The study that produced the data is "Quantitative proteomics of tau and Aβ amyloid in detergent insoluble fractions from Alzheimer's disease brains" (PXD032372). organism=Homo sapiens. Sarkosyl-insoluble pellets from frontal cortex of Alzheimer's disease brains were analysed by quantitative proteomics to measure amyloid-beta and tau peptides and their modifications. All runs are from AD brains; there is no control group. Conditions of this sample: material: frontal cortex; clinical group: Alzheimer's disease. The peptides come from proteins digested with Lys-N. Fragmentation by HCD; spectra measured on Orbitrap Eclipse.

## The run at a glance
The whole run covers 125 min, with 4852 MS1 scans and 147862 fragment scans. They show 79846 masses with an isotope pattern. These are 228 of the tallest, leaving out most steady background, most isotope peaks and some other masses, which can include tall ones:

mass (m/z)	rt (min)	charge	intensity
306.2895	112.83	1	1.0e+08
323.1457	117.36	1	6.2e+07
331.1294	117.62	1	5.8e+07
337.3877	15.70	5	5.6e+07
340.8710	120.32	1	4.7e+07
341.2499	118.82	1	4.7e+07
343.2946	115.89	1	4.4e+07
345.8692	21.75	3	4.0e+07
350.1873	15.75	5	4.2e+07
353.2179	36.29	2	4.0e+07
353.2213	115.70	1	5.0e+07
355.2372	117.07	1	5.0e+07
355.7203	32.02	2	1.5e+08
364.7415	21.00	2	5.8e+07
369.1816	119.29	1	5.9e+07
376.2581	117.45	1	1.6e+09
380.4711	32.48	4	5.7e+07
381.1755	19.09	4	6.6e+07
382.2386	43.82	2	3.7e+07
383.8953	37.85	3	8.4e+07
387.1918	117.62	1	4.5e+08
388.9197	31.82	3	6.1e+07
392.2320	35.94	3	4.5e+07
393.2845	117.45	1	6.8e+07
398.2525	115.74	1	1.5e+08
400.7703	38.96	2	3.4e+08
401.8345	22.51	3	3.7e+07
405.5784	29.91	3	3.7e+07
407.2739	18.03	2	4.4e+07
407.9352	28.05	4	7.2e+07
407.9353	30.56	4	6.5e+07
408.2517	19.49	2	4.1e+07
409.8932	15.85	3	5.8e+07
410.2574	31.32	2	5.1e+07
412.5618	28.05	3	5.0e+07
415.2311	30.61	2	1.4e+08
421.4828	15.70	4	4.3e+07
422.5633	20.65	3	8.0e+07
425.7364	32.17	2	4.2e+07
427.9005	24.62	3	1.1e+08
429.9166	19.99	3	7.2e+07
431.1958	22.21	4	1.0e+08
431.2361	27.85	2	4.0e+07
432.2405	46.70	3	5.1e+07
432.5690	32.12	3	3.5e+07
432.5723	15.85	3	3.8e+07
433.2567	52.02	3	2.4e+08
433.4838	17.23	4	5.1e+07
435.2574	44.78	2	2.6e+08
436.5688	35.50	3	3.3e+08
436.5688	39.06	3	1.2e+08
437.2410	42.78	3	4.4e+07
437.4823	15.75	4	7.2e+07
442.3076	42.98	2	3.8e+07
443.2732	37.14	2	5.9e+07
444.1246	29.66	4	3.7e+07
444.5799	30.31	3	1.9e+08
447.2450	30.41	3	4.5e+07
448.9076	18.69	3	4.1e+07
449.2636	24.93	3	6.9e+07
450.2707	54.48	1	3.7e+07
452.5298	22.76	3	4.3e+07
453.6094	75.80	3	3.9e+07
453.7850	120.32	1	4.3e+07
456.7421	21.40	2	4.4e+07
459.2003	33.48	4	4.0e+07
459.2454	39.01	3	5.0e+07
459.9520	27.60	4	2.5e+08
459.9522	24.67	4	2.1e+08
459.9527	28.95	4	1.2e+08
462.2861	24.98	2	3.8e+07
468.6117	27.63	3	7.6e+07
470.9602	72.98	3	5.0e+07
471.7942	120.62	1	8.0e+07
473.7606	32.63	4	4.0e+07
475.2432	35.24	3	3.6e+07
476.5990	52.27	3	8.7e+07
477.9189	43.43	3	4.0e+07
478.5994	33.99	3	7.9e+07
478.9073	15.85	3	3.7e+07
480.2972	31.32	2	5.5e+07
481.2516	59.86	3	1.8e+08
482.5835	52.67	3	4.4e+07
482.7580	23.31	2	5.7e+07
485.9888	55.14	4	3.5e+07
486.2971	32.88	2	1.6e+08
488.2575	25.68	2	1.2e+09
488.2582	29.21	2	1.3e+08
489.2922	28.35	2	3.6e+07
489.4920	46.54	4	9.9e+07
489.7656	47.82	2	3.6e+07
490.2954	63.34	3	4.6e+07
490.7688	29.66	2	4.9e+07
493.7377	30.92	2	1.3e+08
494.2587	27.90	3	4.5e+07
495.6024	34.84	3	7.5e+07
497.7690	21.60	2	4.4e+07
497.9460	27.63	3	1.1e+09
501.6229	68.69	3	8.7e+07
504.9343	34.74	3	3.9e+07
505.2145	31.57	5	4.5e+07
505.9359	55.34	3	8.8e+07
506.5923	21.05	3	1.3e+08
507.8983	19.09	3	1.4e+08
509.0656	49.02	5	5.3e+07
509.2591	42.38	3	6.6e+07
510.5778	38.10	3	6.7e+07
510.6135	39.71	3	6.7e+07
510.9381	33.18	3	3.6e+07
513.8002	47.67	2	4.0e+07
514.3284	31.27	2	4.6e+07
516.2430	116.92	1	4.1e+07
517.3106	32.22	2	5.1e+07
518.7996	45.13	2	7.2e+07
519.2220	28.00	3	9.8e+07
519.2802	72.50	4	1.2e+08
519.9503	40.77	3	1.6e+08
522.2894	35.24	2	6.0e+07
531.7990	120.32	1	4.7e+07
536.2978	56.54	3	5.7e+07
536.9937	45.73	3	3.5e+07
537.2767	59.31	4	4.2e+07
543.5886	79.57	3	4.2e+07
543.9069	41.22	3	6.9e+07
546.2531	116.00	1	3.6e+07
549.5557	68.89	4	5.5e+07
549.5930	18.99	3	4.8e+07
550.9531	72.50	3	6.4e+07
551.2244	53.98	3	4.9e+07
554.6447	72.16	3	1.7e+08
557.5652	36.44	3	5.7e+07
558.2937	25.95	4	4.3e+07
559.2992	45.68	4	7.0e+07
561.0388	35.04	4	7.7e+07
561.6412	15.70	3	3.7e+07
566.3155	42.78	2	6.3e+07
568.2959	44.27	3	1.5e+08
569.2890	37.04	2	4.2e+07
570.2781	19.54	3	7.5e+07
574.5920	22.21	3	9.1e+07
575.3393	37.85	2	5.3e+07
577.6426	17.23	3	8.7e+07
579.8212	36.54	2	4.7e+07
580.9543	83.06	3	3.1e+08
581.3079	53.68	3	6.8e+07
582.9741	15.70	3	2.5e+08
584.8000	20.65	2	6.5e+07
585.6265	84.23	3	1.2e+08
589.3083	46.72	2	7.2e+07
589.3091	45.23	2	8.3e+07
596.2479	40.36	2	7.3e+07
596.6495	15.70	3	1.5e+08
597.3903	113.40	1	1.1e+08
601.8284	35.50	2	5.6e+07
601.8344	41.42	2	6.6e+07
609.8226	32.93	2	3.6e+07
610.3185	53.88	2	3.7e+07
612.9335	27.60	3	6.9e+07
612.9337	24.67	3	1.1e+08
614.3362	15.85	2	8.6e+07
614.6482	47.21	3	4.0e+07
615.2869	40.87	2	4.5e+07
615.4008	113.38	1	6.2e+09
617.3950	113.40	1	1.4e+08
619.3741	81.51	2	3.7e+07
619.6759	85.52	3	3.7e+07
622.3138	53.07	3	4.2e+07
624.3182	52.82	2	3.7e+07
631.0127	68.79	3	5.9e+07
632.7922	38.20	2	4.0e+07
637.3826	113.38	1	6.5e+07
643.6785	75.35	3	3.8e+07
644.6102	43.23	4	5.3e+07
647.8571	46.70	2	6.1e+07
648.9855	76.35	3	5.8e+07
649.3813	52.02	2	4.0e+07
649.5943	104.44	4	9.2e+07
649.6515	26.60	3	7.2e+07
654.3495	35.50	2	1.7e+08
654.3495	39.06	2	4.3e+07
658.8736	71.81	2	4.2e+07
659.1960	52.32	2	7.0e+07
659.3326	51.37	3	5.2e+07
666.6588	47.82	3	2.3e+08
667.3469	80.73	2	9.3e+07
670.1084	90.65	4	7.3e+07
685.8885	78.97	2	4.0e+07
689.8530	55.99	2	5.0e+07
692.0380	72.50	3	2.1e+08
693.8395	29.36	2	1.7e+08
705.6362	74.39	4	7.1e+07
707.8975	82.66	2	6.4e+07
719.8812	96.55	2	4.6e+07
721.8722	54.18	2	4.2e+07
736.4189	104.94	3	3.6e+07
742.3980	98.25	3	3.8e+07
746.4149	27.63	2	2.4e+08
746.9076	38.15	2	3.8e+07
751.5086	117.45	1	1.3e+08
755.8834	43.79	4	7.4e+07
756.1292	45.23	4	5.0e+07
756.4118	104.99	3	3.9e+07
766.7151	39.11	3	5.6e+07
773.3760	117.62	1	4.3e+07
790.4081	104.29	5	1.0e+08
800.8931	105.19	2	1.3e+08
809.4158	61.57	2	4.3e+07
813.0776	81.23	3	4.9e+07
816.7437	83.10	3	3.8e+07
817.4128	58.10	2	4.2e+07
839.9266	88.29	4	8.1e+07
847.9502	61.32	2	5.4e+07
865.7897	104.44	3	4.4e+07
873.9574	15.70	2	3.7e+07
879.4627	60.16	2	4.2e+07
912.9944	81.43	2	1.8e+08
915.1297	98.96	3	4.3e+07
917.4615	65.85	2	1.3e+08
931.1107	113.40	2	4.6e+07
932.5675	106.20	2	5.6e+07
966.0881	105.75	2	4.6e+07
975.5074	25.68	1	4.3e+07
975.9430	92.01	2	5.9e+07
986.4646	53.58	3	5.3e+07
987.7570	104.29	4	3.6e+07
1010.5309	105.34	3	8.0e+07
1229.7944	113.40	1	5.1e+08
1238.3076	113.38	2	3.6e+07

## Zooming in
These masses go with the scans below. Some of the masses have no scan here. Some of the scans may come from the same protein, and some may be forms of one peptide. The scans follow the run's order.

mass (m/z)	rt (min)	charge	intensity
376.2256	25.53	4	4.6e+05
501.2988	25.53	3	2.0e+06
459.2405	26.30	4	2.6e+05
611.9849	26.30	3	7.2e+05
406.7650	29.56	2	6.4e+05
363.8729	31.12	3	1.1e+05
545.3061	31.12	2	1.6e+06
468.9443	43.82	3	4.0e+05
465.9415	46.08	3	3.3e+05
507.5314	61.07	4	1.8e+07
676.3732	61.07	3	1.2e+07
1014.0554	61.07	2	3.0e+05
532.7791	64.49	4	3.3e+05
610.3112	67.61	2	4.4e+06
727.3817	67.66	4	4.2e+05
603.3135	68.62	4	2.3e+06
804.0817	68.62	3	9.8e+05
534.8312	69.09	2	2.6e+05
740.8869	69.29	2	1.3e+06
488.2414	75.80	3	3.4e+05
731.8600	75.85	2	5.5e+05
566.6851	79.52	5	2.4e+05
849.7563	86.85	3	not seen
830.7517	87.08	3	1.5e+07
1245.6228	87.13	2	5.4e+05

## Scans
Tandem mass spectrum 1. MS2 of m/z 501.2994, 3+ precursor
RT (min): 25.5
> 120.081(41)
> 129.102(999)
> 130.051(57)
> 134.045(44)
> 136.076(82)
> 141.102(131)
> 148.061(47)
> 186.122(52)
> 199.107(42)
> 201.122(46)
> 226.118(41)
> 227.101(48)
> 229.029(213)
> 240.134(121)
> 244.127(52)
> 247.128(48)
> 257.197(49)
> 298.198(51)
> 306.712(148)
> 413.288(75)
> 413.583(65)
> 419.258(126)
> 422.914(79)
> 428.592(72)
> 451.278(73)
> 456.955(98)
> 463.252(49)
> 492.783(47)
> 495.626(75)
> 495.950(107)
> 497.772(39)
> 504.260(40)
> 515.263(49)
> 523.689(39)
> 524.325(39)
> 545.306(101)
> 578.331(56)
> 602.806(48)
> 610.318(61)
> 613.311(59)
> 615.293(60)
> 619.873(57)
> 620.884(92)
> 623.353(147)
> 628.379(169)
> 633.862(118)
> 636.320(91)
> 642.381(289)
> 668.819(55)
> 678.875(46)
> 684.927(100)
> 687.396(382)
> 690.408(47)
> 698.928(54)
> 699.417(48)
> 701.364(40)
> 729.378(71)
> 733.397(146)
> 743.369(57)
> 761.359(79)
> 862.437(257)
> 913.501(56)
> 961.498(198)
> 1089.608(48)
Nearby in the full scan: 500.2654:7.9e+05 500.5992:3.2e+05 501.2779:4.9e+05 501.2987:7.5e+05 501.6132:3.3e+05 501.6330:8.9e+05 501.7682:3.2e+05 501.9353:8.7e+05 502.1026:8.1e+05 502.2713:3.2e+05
Best match: KKGVKVENRPFLS, probability 0.99
Source protein: Neurotrimin (NTM, Q9P121)
Annotated peaks: y4 = 463.252; y6 = 733.397; y7 = 862.437; y8 = 961.498; y9 = 1089.608; y9++ = 545.306; y11++ = 623.353; y12++ = 687.396; b2 = 257.197; b2++ = 129.102; b4 = 413.288; b11++ = 642.381; b12++ = 698.928; y2-H2O = 201.122; y12-NH3++ = 678.875; b11-NH3++ = 633.862; b12-NH3++ = 690.408; prec-NH3+++ = 495.626; KG internal = 186.122; immonium F = 120.081

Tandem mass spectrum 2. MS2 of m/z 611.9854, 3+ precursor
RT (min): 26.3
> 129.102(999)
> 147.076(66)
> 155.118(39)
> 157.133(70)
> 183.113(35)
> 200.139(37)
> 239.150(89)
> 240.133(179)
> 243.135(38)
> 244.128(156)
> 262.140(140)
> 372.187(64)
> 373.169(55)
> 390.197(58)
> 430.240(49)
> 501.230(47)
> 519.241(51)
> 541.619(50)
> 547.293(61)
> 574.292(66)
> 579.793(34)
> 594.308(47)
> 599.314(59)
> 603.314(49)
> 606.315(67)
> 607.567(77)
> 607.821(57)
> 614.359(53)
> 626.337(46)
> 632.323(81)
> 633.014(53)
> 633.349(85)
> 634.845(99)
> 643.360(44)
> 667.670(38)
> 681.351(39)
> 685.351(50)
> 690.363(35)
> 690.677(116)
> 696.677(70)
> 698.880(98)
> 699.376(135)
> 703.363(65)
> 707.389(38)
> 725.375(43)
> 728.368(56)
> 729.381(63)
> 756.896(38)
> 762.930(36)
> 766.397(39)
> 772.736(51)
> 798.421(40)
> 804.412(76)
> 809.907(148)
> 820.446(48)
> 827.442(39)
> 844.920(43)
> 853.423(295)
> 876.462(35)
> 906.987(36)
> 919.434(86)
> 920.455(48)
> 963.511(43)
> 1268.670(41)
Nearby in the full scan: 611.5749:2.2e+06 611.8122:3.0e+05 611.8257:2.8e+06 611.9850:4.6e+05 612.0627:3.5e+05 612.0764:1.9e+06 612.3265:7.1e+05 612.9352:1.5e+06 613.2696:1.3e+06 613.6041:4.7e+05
Best match: KSSQGSRSSSLDALGPTR, probability 0.90
Source protein: Uncharacterized protein C1orf198 (C1orf198, Q9H425)
Annotated peaks: y4 = 430.240; y6 = 614.359; y7 = 729.381; y15++ = 766.397; y16++ = 809.907; y17++ = 853.423

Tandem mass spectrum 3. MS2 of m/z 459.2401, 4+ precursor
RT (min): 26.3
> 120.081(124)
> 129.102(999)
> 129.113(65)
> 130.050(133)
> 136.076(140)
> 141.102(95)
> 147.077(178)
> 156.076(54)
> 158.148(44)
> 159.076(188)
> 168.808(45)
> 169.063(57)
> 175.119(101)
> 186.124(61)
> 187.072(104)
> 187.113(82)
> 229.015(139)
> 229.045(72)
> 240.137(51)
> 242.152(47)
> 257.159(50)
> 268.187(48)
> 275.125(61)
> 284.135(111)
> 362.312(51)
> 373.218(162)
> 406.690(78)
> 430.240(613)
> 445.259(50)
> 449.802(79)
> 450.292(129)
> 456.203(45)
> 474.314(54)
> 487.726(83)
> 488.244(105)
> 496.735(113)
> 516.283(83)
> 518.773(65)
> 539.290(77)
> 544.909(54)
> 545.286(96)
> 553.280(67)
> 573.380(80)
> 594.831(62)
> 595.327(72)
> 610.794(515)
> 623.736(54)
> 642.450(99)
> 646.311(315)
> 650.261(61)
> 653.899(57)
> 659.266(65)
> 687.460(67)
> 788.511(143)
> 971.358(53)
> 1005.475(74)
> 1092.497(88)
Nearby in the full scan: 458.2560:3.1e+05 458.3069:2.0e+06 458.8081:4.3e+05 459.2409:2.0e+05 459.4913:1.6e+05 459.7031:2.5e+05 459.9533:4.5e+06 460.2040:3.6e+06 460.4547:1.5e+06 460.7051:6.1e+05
Best match: KSSQGSRSSSLDALGPTR, probability 0.90
Source protein: Uncharacterized protein C1orf198 (C1orf198, Q9H425)
Annotated peaks: y1 = 175.119; y3 = 373.218; y3++ = 187.113; y4 = 430.240; b5 = 488.244; b10++ = 496.735; b11++ = 553.280; b12++ = 610.794; b13++ = 646.311; immonium R = 129.113

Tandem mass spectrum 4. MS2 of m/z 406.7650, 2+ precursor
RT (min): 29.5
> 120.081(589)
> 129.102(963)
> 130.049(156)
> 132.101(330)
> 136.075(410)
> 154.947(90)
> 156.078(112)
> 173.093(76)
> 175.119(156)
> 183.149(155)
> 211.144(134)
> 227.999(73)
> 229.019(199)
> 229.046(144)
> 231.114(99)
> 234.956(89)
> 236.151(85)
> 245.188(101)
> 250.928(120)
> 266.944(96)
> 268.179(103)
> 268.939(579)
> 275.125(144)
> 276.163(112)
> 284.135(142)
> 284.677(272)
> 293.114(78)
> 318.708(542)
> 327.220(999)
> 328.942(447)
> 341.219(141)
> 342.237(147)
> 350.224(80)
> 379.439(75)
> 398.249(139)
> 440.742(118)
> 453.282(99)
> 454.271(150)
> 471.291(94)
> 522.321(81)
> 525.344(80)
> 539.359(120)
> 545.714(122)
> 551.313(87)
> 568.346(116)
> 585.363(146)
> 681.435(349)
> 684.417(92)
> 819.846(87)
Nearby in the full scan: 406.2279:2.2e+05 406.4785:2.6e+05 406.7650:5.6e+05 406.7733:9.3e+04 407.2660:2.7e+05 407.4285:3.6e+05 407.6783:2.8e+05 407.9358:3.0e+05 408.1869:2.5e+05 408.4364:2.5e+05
Best match: KVKDPLI, probability 0.80
Source protein: Gamma-aminobutyric acid receptor subunit alpha-1 (GABRA1, P14867), if the peptide is right
Annotated peaks: y1 = 132.101; y2 = 245.188; y3 = 342.237; y5 = 585.363; y6 = 684.417; b4 = 471.291; b4++ = 236.151; b5 = 568.346; b5++ = 284.677; b6 = 681.435; b6++ = 341.219; b2-NH3 = 211.144; b4-H2O = 453.282; b4-NH3 = 454.271; b5-NH3 = 551.313; b5-NH3++ = 276.163; prec-NH3++ = 398.249

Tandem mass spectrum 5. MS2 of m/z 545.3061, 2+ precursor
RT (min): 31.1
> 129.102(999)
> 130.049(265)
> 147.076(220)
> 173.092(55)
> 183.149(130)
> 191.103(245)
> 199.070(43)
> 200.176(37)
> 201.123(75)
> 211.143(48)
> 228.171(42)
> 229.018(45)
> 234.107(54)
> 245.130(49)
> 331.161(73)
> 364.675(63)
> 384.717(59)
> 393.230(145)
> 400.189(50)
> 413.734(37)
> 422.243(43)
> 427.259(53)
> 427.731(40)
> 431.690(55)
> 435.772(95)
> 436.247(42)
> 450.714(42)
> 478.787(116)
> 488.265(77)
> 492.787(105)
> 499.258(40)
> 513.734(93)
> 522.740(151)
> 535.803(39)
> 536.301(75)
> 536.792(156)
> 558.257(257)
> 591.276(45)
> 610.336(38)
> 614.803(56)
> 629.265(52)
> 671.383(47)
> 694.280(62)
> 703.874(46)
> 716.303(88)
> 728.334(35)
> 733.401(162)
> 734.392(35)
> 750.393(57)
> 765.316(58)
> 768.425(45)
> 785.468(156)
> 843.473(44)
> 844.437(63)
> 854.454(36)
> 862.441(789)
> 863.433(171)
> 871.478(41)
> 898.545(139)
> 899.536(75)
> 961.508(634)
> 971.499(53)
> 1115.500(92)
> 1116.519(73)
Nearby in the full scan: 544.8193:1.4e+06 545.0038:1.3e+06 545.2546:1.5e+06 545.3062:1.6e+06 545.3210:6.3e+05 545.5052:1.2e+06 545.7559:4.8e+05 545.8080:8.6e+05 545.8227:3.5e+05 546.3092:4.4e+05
Compared with scan 1, this peptide measures about 412.28 Da lighter. Recurring here: scan 1's y6, y7 and y8. Shifted by that mass, divided by the ion's charge: scan 1's b11++ to 436.247 (b7++ here), b12++ to 492.787 (b8++ here).
Best match: KVENRPFLS, probability 0.99
Source protein: Neurotrimin (NTM, Q9P121)
Annotated peaks: y6 = 733.401; y7 = 862.441; y8 = 961.508; b2 = 228.171; b7 = 871.478; b7++ = 436.247; b8++ = 492.787; y2-H2O = 201.123; y7-H2O = 844.437; b2-NH3 = 211.143; b5-NH3 = 610.336; b7-NH3 = 854.454; b7-NH3++ = 427.731; a2 = 200.176; prec-H2O++ = 536.301; prec-NH3++ = 536.792
Probable second peptide in the scan: KSDPYHATSGALSPAKDC(+57.02)GSQ (4+, m/z 545.00): y1 = 147.076; y2 = 234.107; b3 = 331.161; b5 = 591.276; y6 = 694.280; b6 = 728.334; y7 = 765.316

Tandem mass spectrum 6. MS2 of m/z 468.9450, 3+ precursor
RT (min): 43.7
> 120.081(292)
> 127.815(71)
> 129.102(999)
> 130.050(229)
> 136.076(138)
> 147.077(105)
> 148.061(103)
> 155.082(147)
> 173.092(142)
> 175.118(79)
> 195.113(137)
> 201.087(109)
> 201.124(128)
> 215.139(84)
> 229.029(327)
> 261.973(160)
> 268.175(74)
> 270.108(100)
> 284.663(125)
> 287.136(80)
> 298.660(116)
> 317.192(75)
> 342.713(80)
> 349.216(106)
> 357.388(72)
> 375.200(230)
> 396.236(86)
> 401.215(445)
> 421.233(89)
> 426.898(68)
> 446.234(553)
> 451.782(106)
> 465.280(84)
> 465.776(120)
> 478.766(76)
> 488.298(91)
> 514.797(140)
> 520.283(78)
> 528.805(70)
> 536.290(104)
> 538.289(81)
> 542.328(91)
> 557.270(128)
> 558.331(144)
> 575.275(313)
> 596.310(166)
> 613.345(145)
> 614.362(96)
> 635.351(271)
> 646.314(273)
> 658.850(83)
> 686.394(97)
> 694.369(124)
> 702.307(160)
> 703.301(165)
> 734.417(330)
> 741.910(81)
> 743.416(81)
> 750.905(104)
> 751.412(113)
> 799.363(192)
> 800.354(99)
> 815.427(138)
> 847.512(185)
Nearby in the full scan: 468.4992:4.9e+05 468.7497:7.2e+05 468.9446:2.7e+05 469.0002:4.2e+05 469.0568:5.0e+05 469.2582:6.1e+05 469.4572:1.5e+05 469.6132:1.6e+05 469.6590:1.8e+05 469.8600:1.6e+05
Best match: KDSVKLVVRYTP, probability 0.90
Source protein: Protein lin-7 homolog A (LIN7A, O14910)
Annotated peaks: y4 = 536.290; y5 = 635.351; y6 = 734.417; y7 = 847.512; y8++ = 488.298; b5 = 558.331; immonium Y = 136.076

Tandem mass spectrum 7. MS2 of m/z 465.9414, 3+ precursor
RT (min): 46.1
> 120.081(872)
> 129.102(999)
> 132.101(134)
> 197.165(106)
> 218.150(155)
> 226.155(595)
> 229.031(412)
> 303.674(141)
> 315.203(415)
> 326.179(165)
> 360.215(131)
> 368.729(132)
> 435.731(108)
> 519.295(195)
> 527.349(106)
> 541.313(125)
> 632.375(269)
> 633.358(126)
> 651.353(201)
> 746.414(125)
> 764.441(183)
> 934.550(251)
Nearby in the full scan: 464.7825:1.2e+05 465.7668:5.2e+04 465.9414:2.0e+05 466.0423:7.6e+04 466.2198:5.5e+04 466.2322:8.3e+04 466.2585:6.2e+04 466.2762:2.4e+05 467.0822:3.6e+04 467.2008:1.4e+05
Best match: KLQHGSILGFPKA, probability 0.99
Source protein: Glutamate dehydrogenase 1, mitochondrial (GLUD1, P00367) (or a close relative)
Annotated peaks: y2 = 218.150; y3 = 315.203; y5 = 519.295; y6 = 632.375; b6 = 651.353; b6++ = 326.179; b7 = 764.441; b9 = 934.550; b10++ = 541.313; b6-H2O = 633.358; PK internal = 226.155; immonium F = 120.081

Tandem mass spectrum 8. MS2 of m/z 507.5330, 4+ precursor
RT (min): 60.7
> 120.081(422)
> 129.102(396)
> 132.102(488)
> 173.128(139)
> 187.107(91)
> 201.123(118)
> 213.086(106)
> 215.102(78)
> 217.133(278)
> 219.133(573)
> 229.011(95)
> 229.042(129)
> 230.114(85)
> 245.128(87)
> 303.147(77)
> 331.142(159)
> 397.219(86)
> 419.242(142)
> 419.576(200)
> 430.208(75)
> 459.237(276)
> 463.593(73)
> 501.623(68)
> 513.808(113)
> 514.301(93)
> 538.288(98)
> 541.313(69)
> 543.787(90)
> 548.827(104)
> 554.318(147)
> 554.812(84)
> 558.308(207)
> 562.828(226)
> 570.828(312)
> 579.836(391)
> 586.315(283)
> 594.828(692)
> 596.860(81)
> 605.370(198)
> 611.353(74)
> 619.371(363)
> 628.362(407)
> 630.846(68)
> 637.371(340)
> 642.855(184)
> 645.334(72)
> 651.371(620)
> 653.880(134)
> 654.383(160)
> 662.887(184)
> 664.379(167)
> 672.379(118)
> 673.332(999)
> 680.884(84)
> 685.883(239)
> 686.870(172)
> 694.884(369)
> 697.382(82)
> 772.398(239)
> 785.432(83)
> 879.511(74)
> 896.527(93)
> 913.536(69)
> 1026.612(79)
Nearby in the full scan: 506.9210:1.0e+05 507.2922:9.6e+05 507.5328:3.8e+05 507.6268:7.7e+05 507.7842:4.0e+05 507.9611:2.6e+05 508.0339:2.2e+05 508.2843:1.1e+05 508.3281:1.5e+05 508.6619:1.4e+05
Best match: KC(+57.02)AVVDVPFGGAKAGVKINP, probability 0.90
Source protein: Glutamate dehydrogenase 1, mitochondrial (GLUD1, P00367) (or a close relative)
Annotated peaks: y2 = 230.114; y12++ = 579.836; y13++ = 628.362; y13+++ = 419.242; b4 = 459.237; b5 = 558.308; b6 = 673.332; b7 = 772.398; y2-NH3 = 213.086; a6 = 645.334; C(+57.02)AV internal = 331.142; C(+57.02)AVV internal = 430.208; immonium F = 120.081; y13+++ isotope = 419.576

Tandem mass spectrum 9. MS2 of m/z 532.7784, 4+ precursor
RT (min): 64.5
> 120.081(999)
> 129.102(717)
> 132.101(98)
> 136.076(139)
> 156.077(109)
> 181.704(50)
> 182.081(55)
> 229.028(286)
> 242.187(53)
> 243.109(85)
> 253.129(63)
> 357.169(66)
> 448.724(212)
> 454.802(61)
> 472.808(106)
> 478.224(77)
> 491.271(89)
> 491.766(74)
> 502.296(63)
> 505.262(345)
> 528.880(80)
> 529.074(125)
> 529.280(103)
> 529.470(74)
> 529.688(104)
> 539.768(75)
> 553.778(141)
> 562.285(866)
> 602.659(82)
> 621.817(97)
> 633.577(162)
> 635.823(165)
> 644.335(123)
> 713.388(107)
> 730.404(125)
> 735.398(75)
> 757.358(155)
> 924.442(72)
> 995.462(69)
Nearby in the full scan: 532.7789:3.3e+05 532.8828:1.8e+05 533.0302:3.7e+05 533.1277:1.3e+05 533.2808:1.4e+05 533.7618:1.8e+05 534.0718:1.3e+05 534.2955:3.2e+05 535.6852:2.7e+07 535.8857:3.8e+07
Best match: KAC(+57.02)PRPEGLNFQDLKNQL, probability 0.90
Source protein: Replication protein A 32 kDa subunit (RPA2, P15927)
Annotated peaks: y1 = 132.101; y4 = 502.296; y6 = 730.404; b8++ = 448.724; b9++ = 505.262; b10++ = 562.285; b11++ = 635.823; b13++ = 757.358; y6-NH3 = 713.388; b10-NH3++ = 553.778; LK internal = 242.187; NQ internal = 243.109; immonium F = 120.081

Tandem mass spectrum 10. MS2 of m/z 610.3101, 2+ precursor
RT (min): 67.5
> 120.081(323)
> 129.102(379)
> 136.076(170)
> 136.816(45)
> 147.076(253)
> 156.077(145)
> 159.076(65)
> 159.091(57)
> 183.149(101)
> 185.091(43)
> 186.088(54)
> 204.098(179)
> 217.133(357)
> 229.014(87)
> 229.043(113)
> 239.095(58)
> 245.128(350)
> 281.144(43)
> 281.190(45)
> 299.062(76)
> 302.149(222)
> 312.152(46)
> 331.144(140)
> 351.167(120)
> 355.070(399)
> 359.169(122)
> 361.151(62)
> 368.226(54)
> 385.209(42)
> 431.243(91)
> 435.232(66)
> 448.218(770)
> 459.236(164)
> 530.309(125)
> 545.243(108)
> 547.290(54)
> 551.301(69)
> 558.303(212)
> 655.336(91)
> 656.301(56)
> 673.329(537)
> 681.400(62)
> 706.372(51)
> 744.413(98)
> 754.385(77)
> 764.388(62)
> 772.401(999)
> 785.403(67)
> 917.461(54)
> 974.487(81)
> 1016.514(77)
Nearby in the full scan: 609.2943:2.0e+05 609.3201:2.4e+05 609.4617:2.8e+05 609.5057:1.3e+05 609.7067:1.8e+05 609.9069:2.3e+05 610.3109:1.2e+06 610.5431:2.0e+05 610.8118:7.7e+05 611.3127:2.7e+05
Against scan 8, this peptide measures about 807.50 Da lighter. The peaks in common include that scan's b4, b5, b6 and b7.
Best match: KC(+57.02)AVVDVPFGGA, probability 0.99
Source protein: Glutamate dehydrogenase 1, mitochondrial (GLUD1, P00367) (or a close relative)
Annotated peaks: y2 = 147.076; y3 = 204.098; y4 = 351.167; y5 = 448.218; y6 = 547.290; b4 = 459.236; b5 = 558.303; b6 = 673.329; b7 = 772.401; b8++ = 435.232; b9 = 1016.514; y3-H2O = 186.088; b6-NH3 = 656.301; b7-H2O = 754.385; a4 = 431.243; a5 = 530.309; PF-CO internal = 217.133; PF internal = 245.128; PFG internal = 302.149; C(+57.02)AV internal = 331.144; PFGG internal = 359.169; AVVD internal = 385.209; immonium F = 120.081

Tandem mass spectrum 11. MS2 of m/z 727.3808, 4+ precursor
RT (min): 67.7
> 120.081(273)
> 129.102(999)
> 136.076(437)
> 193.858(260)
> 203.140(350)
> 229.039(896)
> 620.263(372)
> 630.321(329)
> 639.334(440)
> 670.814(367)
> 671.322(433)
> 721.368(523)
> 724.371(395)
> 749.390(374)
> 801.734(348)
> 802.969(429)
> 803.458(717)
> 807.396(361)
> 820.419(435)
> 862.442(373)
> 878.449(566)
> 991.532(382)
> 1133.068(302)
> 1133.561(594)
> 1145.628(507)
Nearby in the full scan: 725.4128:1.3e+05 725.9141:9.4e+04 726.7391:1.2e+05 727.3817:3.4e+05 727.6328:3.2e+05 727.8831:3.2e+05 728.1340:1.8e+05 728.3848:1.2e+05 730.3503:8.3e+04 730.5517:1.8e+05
Best match: KKNNTYAPTATSYTPNLARGDPGLATIA, probability 0.60
Source protein: Gamma-aminobutyric acid receptor subunit alpha-1 (GABRA1, P14867), if the peptide is right
Annotated peaks: y2 = 203.140; b2++ = 129.102; b6 = 749.390; b7 = 820.419; b12++ = 639.334; b21++ = 1133.068; b12-H2O++ = 630.321; immonium Y = 136.076; b21++ isotope = 1133.561

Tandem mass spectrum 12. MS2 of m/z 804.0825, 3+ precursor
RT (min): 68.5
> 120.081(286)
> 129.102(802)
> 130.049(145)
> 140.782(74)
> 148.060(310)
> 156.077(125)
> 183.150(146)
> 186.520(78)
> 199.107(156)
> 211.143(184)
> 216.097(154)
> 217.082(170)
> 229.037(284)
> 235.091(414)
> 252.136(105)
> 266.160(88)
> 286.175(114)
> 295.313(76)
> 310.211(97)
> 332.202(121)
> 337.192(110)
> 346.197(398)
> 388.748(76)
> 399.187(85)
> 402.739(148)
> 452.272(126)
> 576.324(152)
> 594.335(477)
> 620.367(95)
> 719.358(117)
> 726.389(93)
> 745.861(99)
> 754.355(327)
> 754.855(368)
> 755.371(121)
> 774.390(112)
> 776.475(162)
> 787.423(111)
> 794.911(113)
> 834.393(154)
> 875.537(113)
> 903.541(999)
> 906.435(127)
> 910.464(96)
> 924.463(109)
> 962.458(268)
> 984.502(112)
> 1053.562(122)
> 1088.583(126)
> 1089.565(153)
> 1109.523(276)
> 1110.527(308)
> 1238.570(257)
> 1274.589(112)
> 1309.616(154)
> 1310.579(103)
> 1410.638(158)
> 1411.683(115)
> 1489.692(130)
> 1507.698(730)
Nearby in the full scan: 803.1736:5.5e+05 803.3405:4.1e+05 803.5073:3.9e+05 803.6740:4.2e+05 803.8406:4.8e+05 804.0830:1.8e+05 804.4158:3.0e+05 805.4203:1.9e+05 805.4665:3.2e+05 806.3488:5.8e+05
Best match: KHGGTIPIVPTAEFQDRISGASE, probability 0.99
Source protein: Glutamate dehydrogenase 1, mitochondrial (GLUD1, P00367)
Annotated peaks: y1 = 148.060; y2 = 235.091; y7 = 719.358; y8 = 834.393; y9 = 962.458; y10 = 1109.523; y11 = 1238.570; y12 = 1309.616; y13 = 1410.638; y14 = 1507.698; y14++ = 754.355; b2 = 266.160; b6 = 594.335; b7++ = 346.197; b8++ = 402.739; b9 = 903.541; b9++ = 452.272; b21++ = 1088.583; y1-H2O = 130.049; y2-H2O = 217.082; y14-H2O = 1489.692; b6-H2O = 576.324; b7-H2O++ = 337.192; IP-CO internal = 183.150; PT internal = 199.107; IP internal = 211.143; GGT internal = 216.097; PIV internal = 310.211; PTAE internal = 399.187; immonium F = 120.081; y14++ isotope = 754.855; y10 isotope = 1110.527

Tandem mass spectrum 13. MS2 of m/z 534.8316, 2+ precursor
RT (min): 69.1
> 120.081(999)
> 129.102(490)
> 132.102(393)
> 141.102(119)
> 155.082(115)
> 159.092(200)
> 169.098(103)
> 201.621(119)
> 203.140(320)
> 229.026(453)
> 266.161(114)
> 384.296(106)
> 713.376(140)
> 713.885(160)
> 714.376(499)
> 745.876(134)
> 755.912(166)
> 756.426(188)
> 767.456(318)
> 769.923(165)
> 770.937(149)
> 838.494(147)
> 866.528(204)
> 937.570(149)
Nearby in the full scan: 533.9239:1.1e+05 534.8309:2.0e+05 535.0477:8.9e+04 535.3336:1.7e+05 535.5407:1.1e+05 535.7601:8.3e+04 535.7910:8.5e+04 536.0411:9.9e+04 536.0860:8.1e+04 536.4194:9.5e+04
Best match: KHILQFVAI, probability 0.99
Source protein: ADP-ribose pyrophosphatase, mitochondrial (NUDT9, Q9BW91)
Annotated peaks: y1 = 132.102; y2 = 203.140; b2 = 266.161; b6 = 767.456; b7 = 866.528; b8 = 937.570; immonium F = 120.081

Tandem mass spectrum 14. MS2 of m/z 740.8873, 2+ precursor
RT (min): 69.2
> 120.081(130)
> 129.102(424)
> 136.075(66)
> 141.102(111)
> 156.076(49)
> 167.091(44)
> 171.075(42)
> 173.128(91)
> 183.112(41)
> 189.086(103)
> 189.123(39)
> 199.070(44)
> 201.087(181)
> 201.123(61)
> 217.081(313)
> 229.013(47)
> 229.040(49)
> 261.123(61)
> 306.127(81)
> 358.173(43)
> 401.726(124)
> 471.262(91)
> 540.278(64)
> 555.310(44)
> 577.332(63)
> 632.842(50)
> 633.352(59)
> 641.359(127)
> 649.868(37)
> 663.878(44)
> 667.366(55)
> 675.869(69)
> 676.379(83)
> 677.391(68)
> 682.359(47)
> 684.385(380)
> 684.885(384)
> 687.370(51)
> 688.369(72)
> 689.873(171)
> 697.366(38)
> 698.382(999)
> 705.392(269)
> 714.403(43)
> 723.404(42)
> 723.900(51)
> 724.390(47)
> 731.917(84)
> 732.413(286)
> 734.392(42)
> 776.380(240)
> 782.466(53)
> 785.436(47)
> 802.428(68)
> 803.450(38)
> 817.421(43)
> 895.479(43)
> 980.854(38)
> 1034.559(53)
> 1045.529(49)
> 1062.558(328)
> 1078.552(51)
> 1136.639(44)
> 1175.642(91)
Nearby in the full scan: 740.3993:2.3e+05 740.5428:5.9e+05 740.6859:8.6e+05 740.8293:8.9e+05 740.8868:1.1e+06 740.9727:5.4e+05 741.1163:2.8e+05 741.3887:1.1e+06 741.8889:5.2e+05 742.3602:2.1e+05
Best match: KVTVNYPPYISEA, probability 0.90
Source protein: Neurotrimin (NTM, Q9P121)
Annotated peaks: y3 = 306.127; y7 = 776.380; b6 = 705.392; b7++ = 401.726; b9 = 1062.558; b10 = 1175.642; y2-H2O = 201.087; b6-NH3 = 688.369; b9-NH3 = 1045.529; a9 = 1034.559; YPP internal = 358.173; PPYI internal = 471.262; immonium Y = 136.075

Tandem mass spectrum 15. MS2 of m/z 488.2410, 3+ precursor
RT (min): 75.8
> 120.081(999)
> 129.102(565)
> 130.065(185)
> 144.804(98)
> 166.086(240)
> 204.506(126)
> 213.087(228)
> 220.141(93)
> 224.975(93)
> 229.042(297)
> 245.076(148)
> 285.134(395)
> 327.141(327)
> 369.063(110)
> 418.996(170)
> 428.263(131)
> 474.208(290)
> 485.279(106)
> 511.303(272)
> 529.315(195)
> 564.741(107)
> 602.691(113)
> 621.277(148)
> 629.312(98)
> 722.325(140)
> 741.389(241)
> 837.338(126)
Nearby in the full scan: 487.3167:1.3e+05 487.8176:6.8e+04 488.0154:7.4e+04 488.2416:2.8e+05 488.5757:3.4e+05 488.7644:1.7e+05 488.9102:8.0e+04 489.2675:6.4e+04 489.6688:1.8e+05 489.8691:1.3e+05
Best match: KIWTPDTFFHNG, probability 0.99
Source protein: Gamma-aminobutyric acid receptor subunit alpha-1 (GABRA1, P14867) (or a close relative)
Annotated peaks: y3 = 327.141; y4 = 474.208; y5 = 621.277; y6 = 722.325; y7 = 837.338; b3 = 428.263; b4 = 529.315; b6 = 741.389; b4-H2O = 511.303; PD internal = 213.087; FH internal = 285.134; immonium F = 120.081

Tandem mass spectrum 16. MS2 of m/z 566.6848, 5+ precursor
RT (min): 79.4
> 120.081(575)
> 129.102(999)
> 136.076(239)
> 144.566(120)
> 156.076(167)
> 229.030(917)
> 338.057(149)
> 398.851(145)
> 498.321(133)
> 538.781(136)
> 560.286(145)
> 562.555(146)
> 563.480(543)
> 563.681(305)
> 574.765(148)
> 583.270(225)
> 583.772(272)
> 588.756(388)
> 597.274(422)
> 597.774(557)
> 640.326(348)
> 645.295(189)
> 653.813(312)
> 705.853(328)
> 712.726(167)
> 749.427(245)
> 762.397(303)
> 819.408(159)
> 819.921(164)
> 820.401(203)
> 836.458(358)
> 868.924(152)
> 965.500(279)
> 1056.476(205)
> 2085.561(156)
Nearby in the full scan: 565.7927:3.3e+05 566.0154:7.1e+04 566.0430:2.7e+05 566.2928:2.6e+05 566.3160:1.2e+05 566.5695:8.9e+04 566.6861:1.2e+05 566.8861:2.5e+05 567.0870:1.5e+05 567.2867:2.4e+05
Best match: KYERDSNYHLLMSVQESLERKFG, probability 0.90
Source protein: Glutamate dehydrogenase 1, mitochondrial (GLUD1, P00367)
Annotated peaks: y6 = 749.427; y7 = 836.458; y8 = 965.500; y11++ = 640.326; y12++ = 705.853; y13++ = 762.397; b8 = 1056.476; b9++ = 597.274; b10++ = 653.813; b14++ = 868.924; b4-NH3 = 560.286; b9-NH3++ = 588.756; b10-NH3++ = 645.295; immonium F = 120.081; immonium Y = 136.076; b9++ isotope = 597.774

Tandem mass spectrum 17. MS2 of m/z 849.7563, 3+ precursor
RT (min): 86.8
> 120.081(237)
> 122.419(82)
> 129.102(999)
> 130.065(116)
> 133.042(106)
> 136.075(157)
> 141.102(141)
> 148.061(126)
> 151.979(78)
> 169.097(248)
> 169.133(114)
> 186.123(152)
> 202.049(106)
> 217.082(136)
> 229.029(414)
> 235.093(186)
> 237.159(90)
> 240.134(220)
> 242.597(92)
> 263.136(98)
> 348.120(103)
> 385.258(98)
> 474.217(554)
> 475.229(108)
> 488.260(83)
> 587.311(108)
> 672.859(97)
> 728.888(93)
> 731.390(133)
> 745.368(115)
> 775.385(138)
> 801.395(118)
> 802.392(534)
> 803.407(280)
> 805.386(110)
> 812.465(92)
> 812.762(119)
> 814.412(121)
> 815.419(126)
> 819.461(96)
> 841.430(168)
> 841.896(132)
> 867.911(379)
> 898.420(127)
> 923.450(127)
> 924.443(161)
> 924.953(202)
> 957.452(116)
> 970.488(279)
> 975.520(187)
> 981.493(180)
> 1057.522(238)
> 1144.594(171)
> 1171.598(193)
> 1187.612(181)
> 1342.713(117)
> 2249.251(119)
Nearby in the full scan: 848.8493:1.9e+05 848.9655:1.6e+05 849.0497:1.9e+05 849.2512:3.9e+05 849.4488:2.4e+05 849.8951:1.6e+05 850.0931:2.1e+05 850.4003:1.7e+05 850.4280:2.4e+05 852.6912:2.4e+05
Best match: (+57.02)-KAKPYEGSILEADC(+57.02)DILIPAASE, probability 0.35
Source protein: Glutamate dehydrogenase 1, mitochondrial (GLUD1, P00367), if the peptide is right
Annotated peaks: y1 = 148.061; y2 = 235.093; y5 = 474.217; y6 = 587.311; b1 = 186.123; b3 = 385.258; b12++ = 672.859; b15++ = 867.911; b16++ = 924.443; y2-H2O = 217.082; b2-NH3 = 240.134; b2-H2O++ = 120.081; b7-NH3 = 814.412; b14-H2O++ = 801.395; immonium C(cam) = 133.042; immonium Y = 136.075; b7-NH3 isotope = 815.419

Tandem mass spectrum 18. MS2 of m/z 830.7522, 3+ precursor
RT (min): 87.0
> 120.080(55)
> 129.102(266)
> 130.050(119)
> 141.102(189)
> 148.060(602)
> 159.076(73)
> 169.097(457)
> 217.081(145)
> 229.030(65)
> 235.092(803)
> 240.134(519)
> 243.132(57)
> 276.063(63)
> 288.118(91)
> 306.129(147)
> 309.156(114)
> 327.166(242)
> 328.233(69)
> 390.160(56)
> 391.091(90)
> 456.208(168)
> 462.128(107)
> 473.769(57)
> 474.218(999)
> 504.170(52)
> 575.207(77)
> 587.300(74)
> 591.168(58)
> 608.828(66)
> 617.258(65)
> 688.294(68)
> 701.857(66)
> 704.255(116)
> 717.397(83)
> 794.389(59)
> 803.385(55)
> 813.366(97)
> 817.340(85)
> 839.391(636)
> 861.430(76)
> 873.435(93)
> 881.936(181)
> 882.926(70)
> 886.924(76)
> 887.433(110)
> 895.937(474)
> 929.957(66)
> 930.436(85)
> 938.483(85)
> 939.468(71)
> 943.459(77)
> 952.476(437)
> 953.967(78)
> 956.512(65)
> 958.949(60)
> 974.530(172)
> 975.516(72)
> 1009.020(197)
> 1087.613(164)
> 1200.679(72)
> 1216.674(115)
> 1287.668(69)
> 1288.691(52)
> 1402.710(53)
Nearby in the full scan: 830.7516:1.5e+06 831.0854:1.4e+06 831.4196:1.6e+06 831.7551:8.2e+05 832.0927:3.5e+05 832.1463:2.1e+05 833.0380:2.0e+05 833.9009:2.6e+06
Best match: KAKPYEGSILEADC(+57.02)DILIPAASE, probability 0.99
Source protein: Glutamate dehydrogenase 1, mitochondrial (GLUD1, P00367)
Annotated peaks: y1 = 148.060; y2 = 235.092; y3 = 306.129; y5 = 474.218; y6 = 587.300; b3 = 328.233; b6 = 717.397; b8 = 861.430; b9 = 974.530; b10 = 1087.613; b11 = 1216.674; b11++ = 608.828; b13 = 1402.710; b13++ = 701.857; b15++ = 839.391; b16++ = 895.937; b17++ = 952.476; b18++ = 1009.020; y1-H2O = 130.050; y2-H2O = 217.081; y3-H2O = 288.118; y5-H2O = 456.208; b9-H2O = 956.512; b16-H2O++ = 886.924; b16-NH3++ = 887.433; b17-H2O++ = 943.459; PA-CO internal = 141.102; AS internal = 159.076; PA internal = 169.097; PAA internal = 240.134; LE internal = 243.132; DC(+57.02) internal = 276.063; PAAS internal = 327.166; DC(+57.02)D internal = 391.091; ADC(+57.02)D internal = 462.128

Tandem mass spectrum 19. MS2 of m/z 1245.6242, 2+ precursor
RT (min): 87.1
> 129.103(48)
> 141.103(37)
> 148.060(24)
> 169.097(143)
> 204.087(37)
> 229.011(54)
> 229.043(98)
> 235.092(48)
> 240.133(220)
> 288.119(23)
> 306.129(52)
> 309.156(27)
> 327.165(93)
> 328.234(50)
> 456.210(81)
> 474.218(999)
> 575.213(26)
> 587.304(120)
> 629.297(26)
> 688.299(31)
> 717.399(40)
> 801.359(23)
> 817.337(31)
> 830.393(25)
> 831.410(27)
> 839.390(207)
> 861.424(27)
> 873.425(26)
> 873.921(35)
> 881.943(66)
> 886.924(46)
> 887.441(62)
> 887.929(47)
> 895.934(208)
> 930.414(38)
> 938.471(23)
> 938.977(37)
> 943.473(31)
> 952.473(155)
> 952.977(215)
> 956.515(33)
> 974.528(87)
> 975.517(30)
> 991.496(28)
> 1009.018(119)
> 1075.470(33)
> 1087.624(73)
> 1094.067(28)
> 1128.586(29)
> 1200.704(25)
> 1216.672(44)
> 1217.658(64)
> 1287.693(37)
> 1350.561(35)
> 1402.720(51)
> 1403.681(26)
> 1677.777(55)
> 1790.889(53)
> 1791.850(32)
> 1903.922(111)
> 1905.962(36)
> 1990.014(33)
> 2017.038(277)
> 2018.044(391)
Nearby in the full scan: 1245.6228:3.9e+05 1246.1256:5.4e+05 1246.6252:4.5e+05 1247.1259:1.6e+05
The same neutral mass as scan 18, in a different charge state and at about the same time. The peaks in common include that scan's b16++, b17++, b18++, y1, y2, y3, y5 and y6.
Best match: KAKPYEGSILEADC(+57.02)DILIPAASE, probability 0.99
Source protein: Glutamate dehydrogenase 1, mitochondrial (GLUD1, P00367)
Annotated peaks: y1 = 148.060; y2 = 235.092; y3 = 306.129; y5 = 474.218; y6 = 587.304; b3 = 328.234; b6 = 717.399; b9 = 974.528; b10 = 1087.624; b12 = 1287.693; b13 = 1402.720; b15 = 1677.777; b15++ = 839.390; b16++ = 895.934; b17++ = 952.473; b18 = 2017.038; b18++ = 1009.018; b21++ = 1128.586; y3-H2O = 288.119; y5-H2O = 456.210; b9-H2O = 956.515; b15-H2O++ = 830.393; b16-H2O++ = 886.924; b17-H2O++ = 943.473; PA-CO internal = 141.103; PA internal = 169.097; PAA internal = 240.133; PAAS internal = 327.165; b17++ isotope = 952.977; b18 isotope = 2018.044

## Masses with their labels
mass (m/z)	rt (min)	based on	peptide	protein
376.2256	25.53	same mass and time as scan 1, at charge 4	KKGVKVENRPFLS	NTM
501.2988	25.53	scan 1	KKGVKVENRPFLS	NTM
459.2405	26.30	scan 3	KSSQGSRSSSLDALGPTR	C1orf198
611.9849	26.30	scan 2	KSSQGSRSSSLDALGPTR	C1orf198
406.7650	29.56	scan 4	KVKDPLI (uncertain)	GABRA1, if the peptide is right
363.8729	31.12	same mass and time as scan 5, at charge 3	KVENRPFLS	NTM
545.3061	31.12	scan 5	KVENRPFLS	NTM
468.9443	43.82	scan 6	KDSVKLVVRYTP	LIN7A
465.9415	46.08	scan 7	KLQHGSILGFPKA	GLUD1 (or a close relative)
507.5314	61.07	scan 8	KC(+57.02)AVVDVPFGGAKAGVKINP	GLUD1 (or a close relative)
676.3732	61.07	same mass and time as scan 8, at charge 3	KC(+57.02)AVVDVPFGGAKAGVKINP	GLUD1 (or a close relative)
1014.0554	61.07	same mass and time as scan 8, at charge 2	KC(+57.02)AVVDVPFGGAKAGVKINP	GLUD1 (or a close relative)
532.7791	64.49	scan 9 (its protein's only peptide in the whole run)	KAC(+57.02)PRPEGLNFQDLKNQL	RPA2 (rests on one peptide)
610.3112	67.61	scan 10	KC(+57.02)AVVDVPFGGA	GLUD1 (or a close relative)
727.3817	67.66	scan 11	KKNNTYAPTATSYTPNLARGDPGLATIA (uncertain)	GABRA1, if the peptide is right
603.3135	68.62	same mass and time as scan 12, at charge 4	KHGGTIPIVPTAEFQDRISGASE	GLUD1
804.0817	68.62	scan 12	KHGGTIPIVPTAEFQDRISGASE	GLUD1
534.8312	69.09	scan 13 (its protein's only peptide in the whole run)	KHILQFVAI	NUDT9 (rests on one peptide)
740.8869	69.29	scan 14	KVTVNYPPYISEA	NTM
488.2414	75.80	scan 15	KIWTPDTFFHNG	GABRA1 (or a close relative)
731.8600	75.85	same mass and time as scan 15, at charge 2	KIWTPDTFFHNG	GABRA1 (or a close relative)
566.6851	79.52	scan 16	KYERDSNYHLLMSVQESLERKFG	GLUD1
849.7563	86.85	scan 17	(+57.02)-KAKPYEGSILEADC(+57.02)DILIPAASE (only a guess)	GLUD1, if the peptide is right
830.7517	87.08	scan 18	KAKPYEGSILEADC(+57.02)DILIPAASE	GLUD1
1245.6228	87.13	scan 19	KAKPYEGSILEADC(+57.02)DILIPAASE	GLUD1

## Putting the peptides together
- Scans 1, 5 and 14: 3 peptides of Neurotrimin (NTM, Q9P121). These scans cover residues 216-228 and 266-278 of its 344 residues.
- Scans 7, 8, 10, 12, 16, 18 and 19: 6 peptides of Glutamate dehydrogenase 1, mitochondrial (GLUD1, P00367). These scans cover residues 171-190, 352-385 and 457-502 of its 558 residues. 3 of the peptides could also come from a close relative. Scan 17 may belong here too.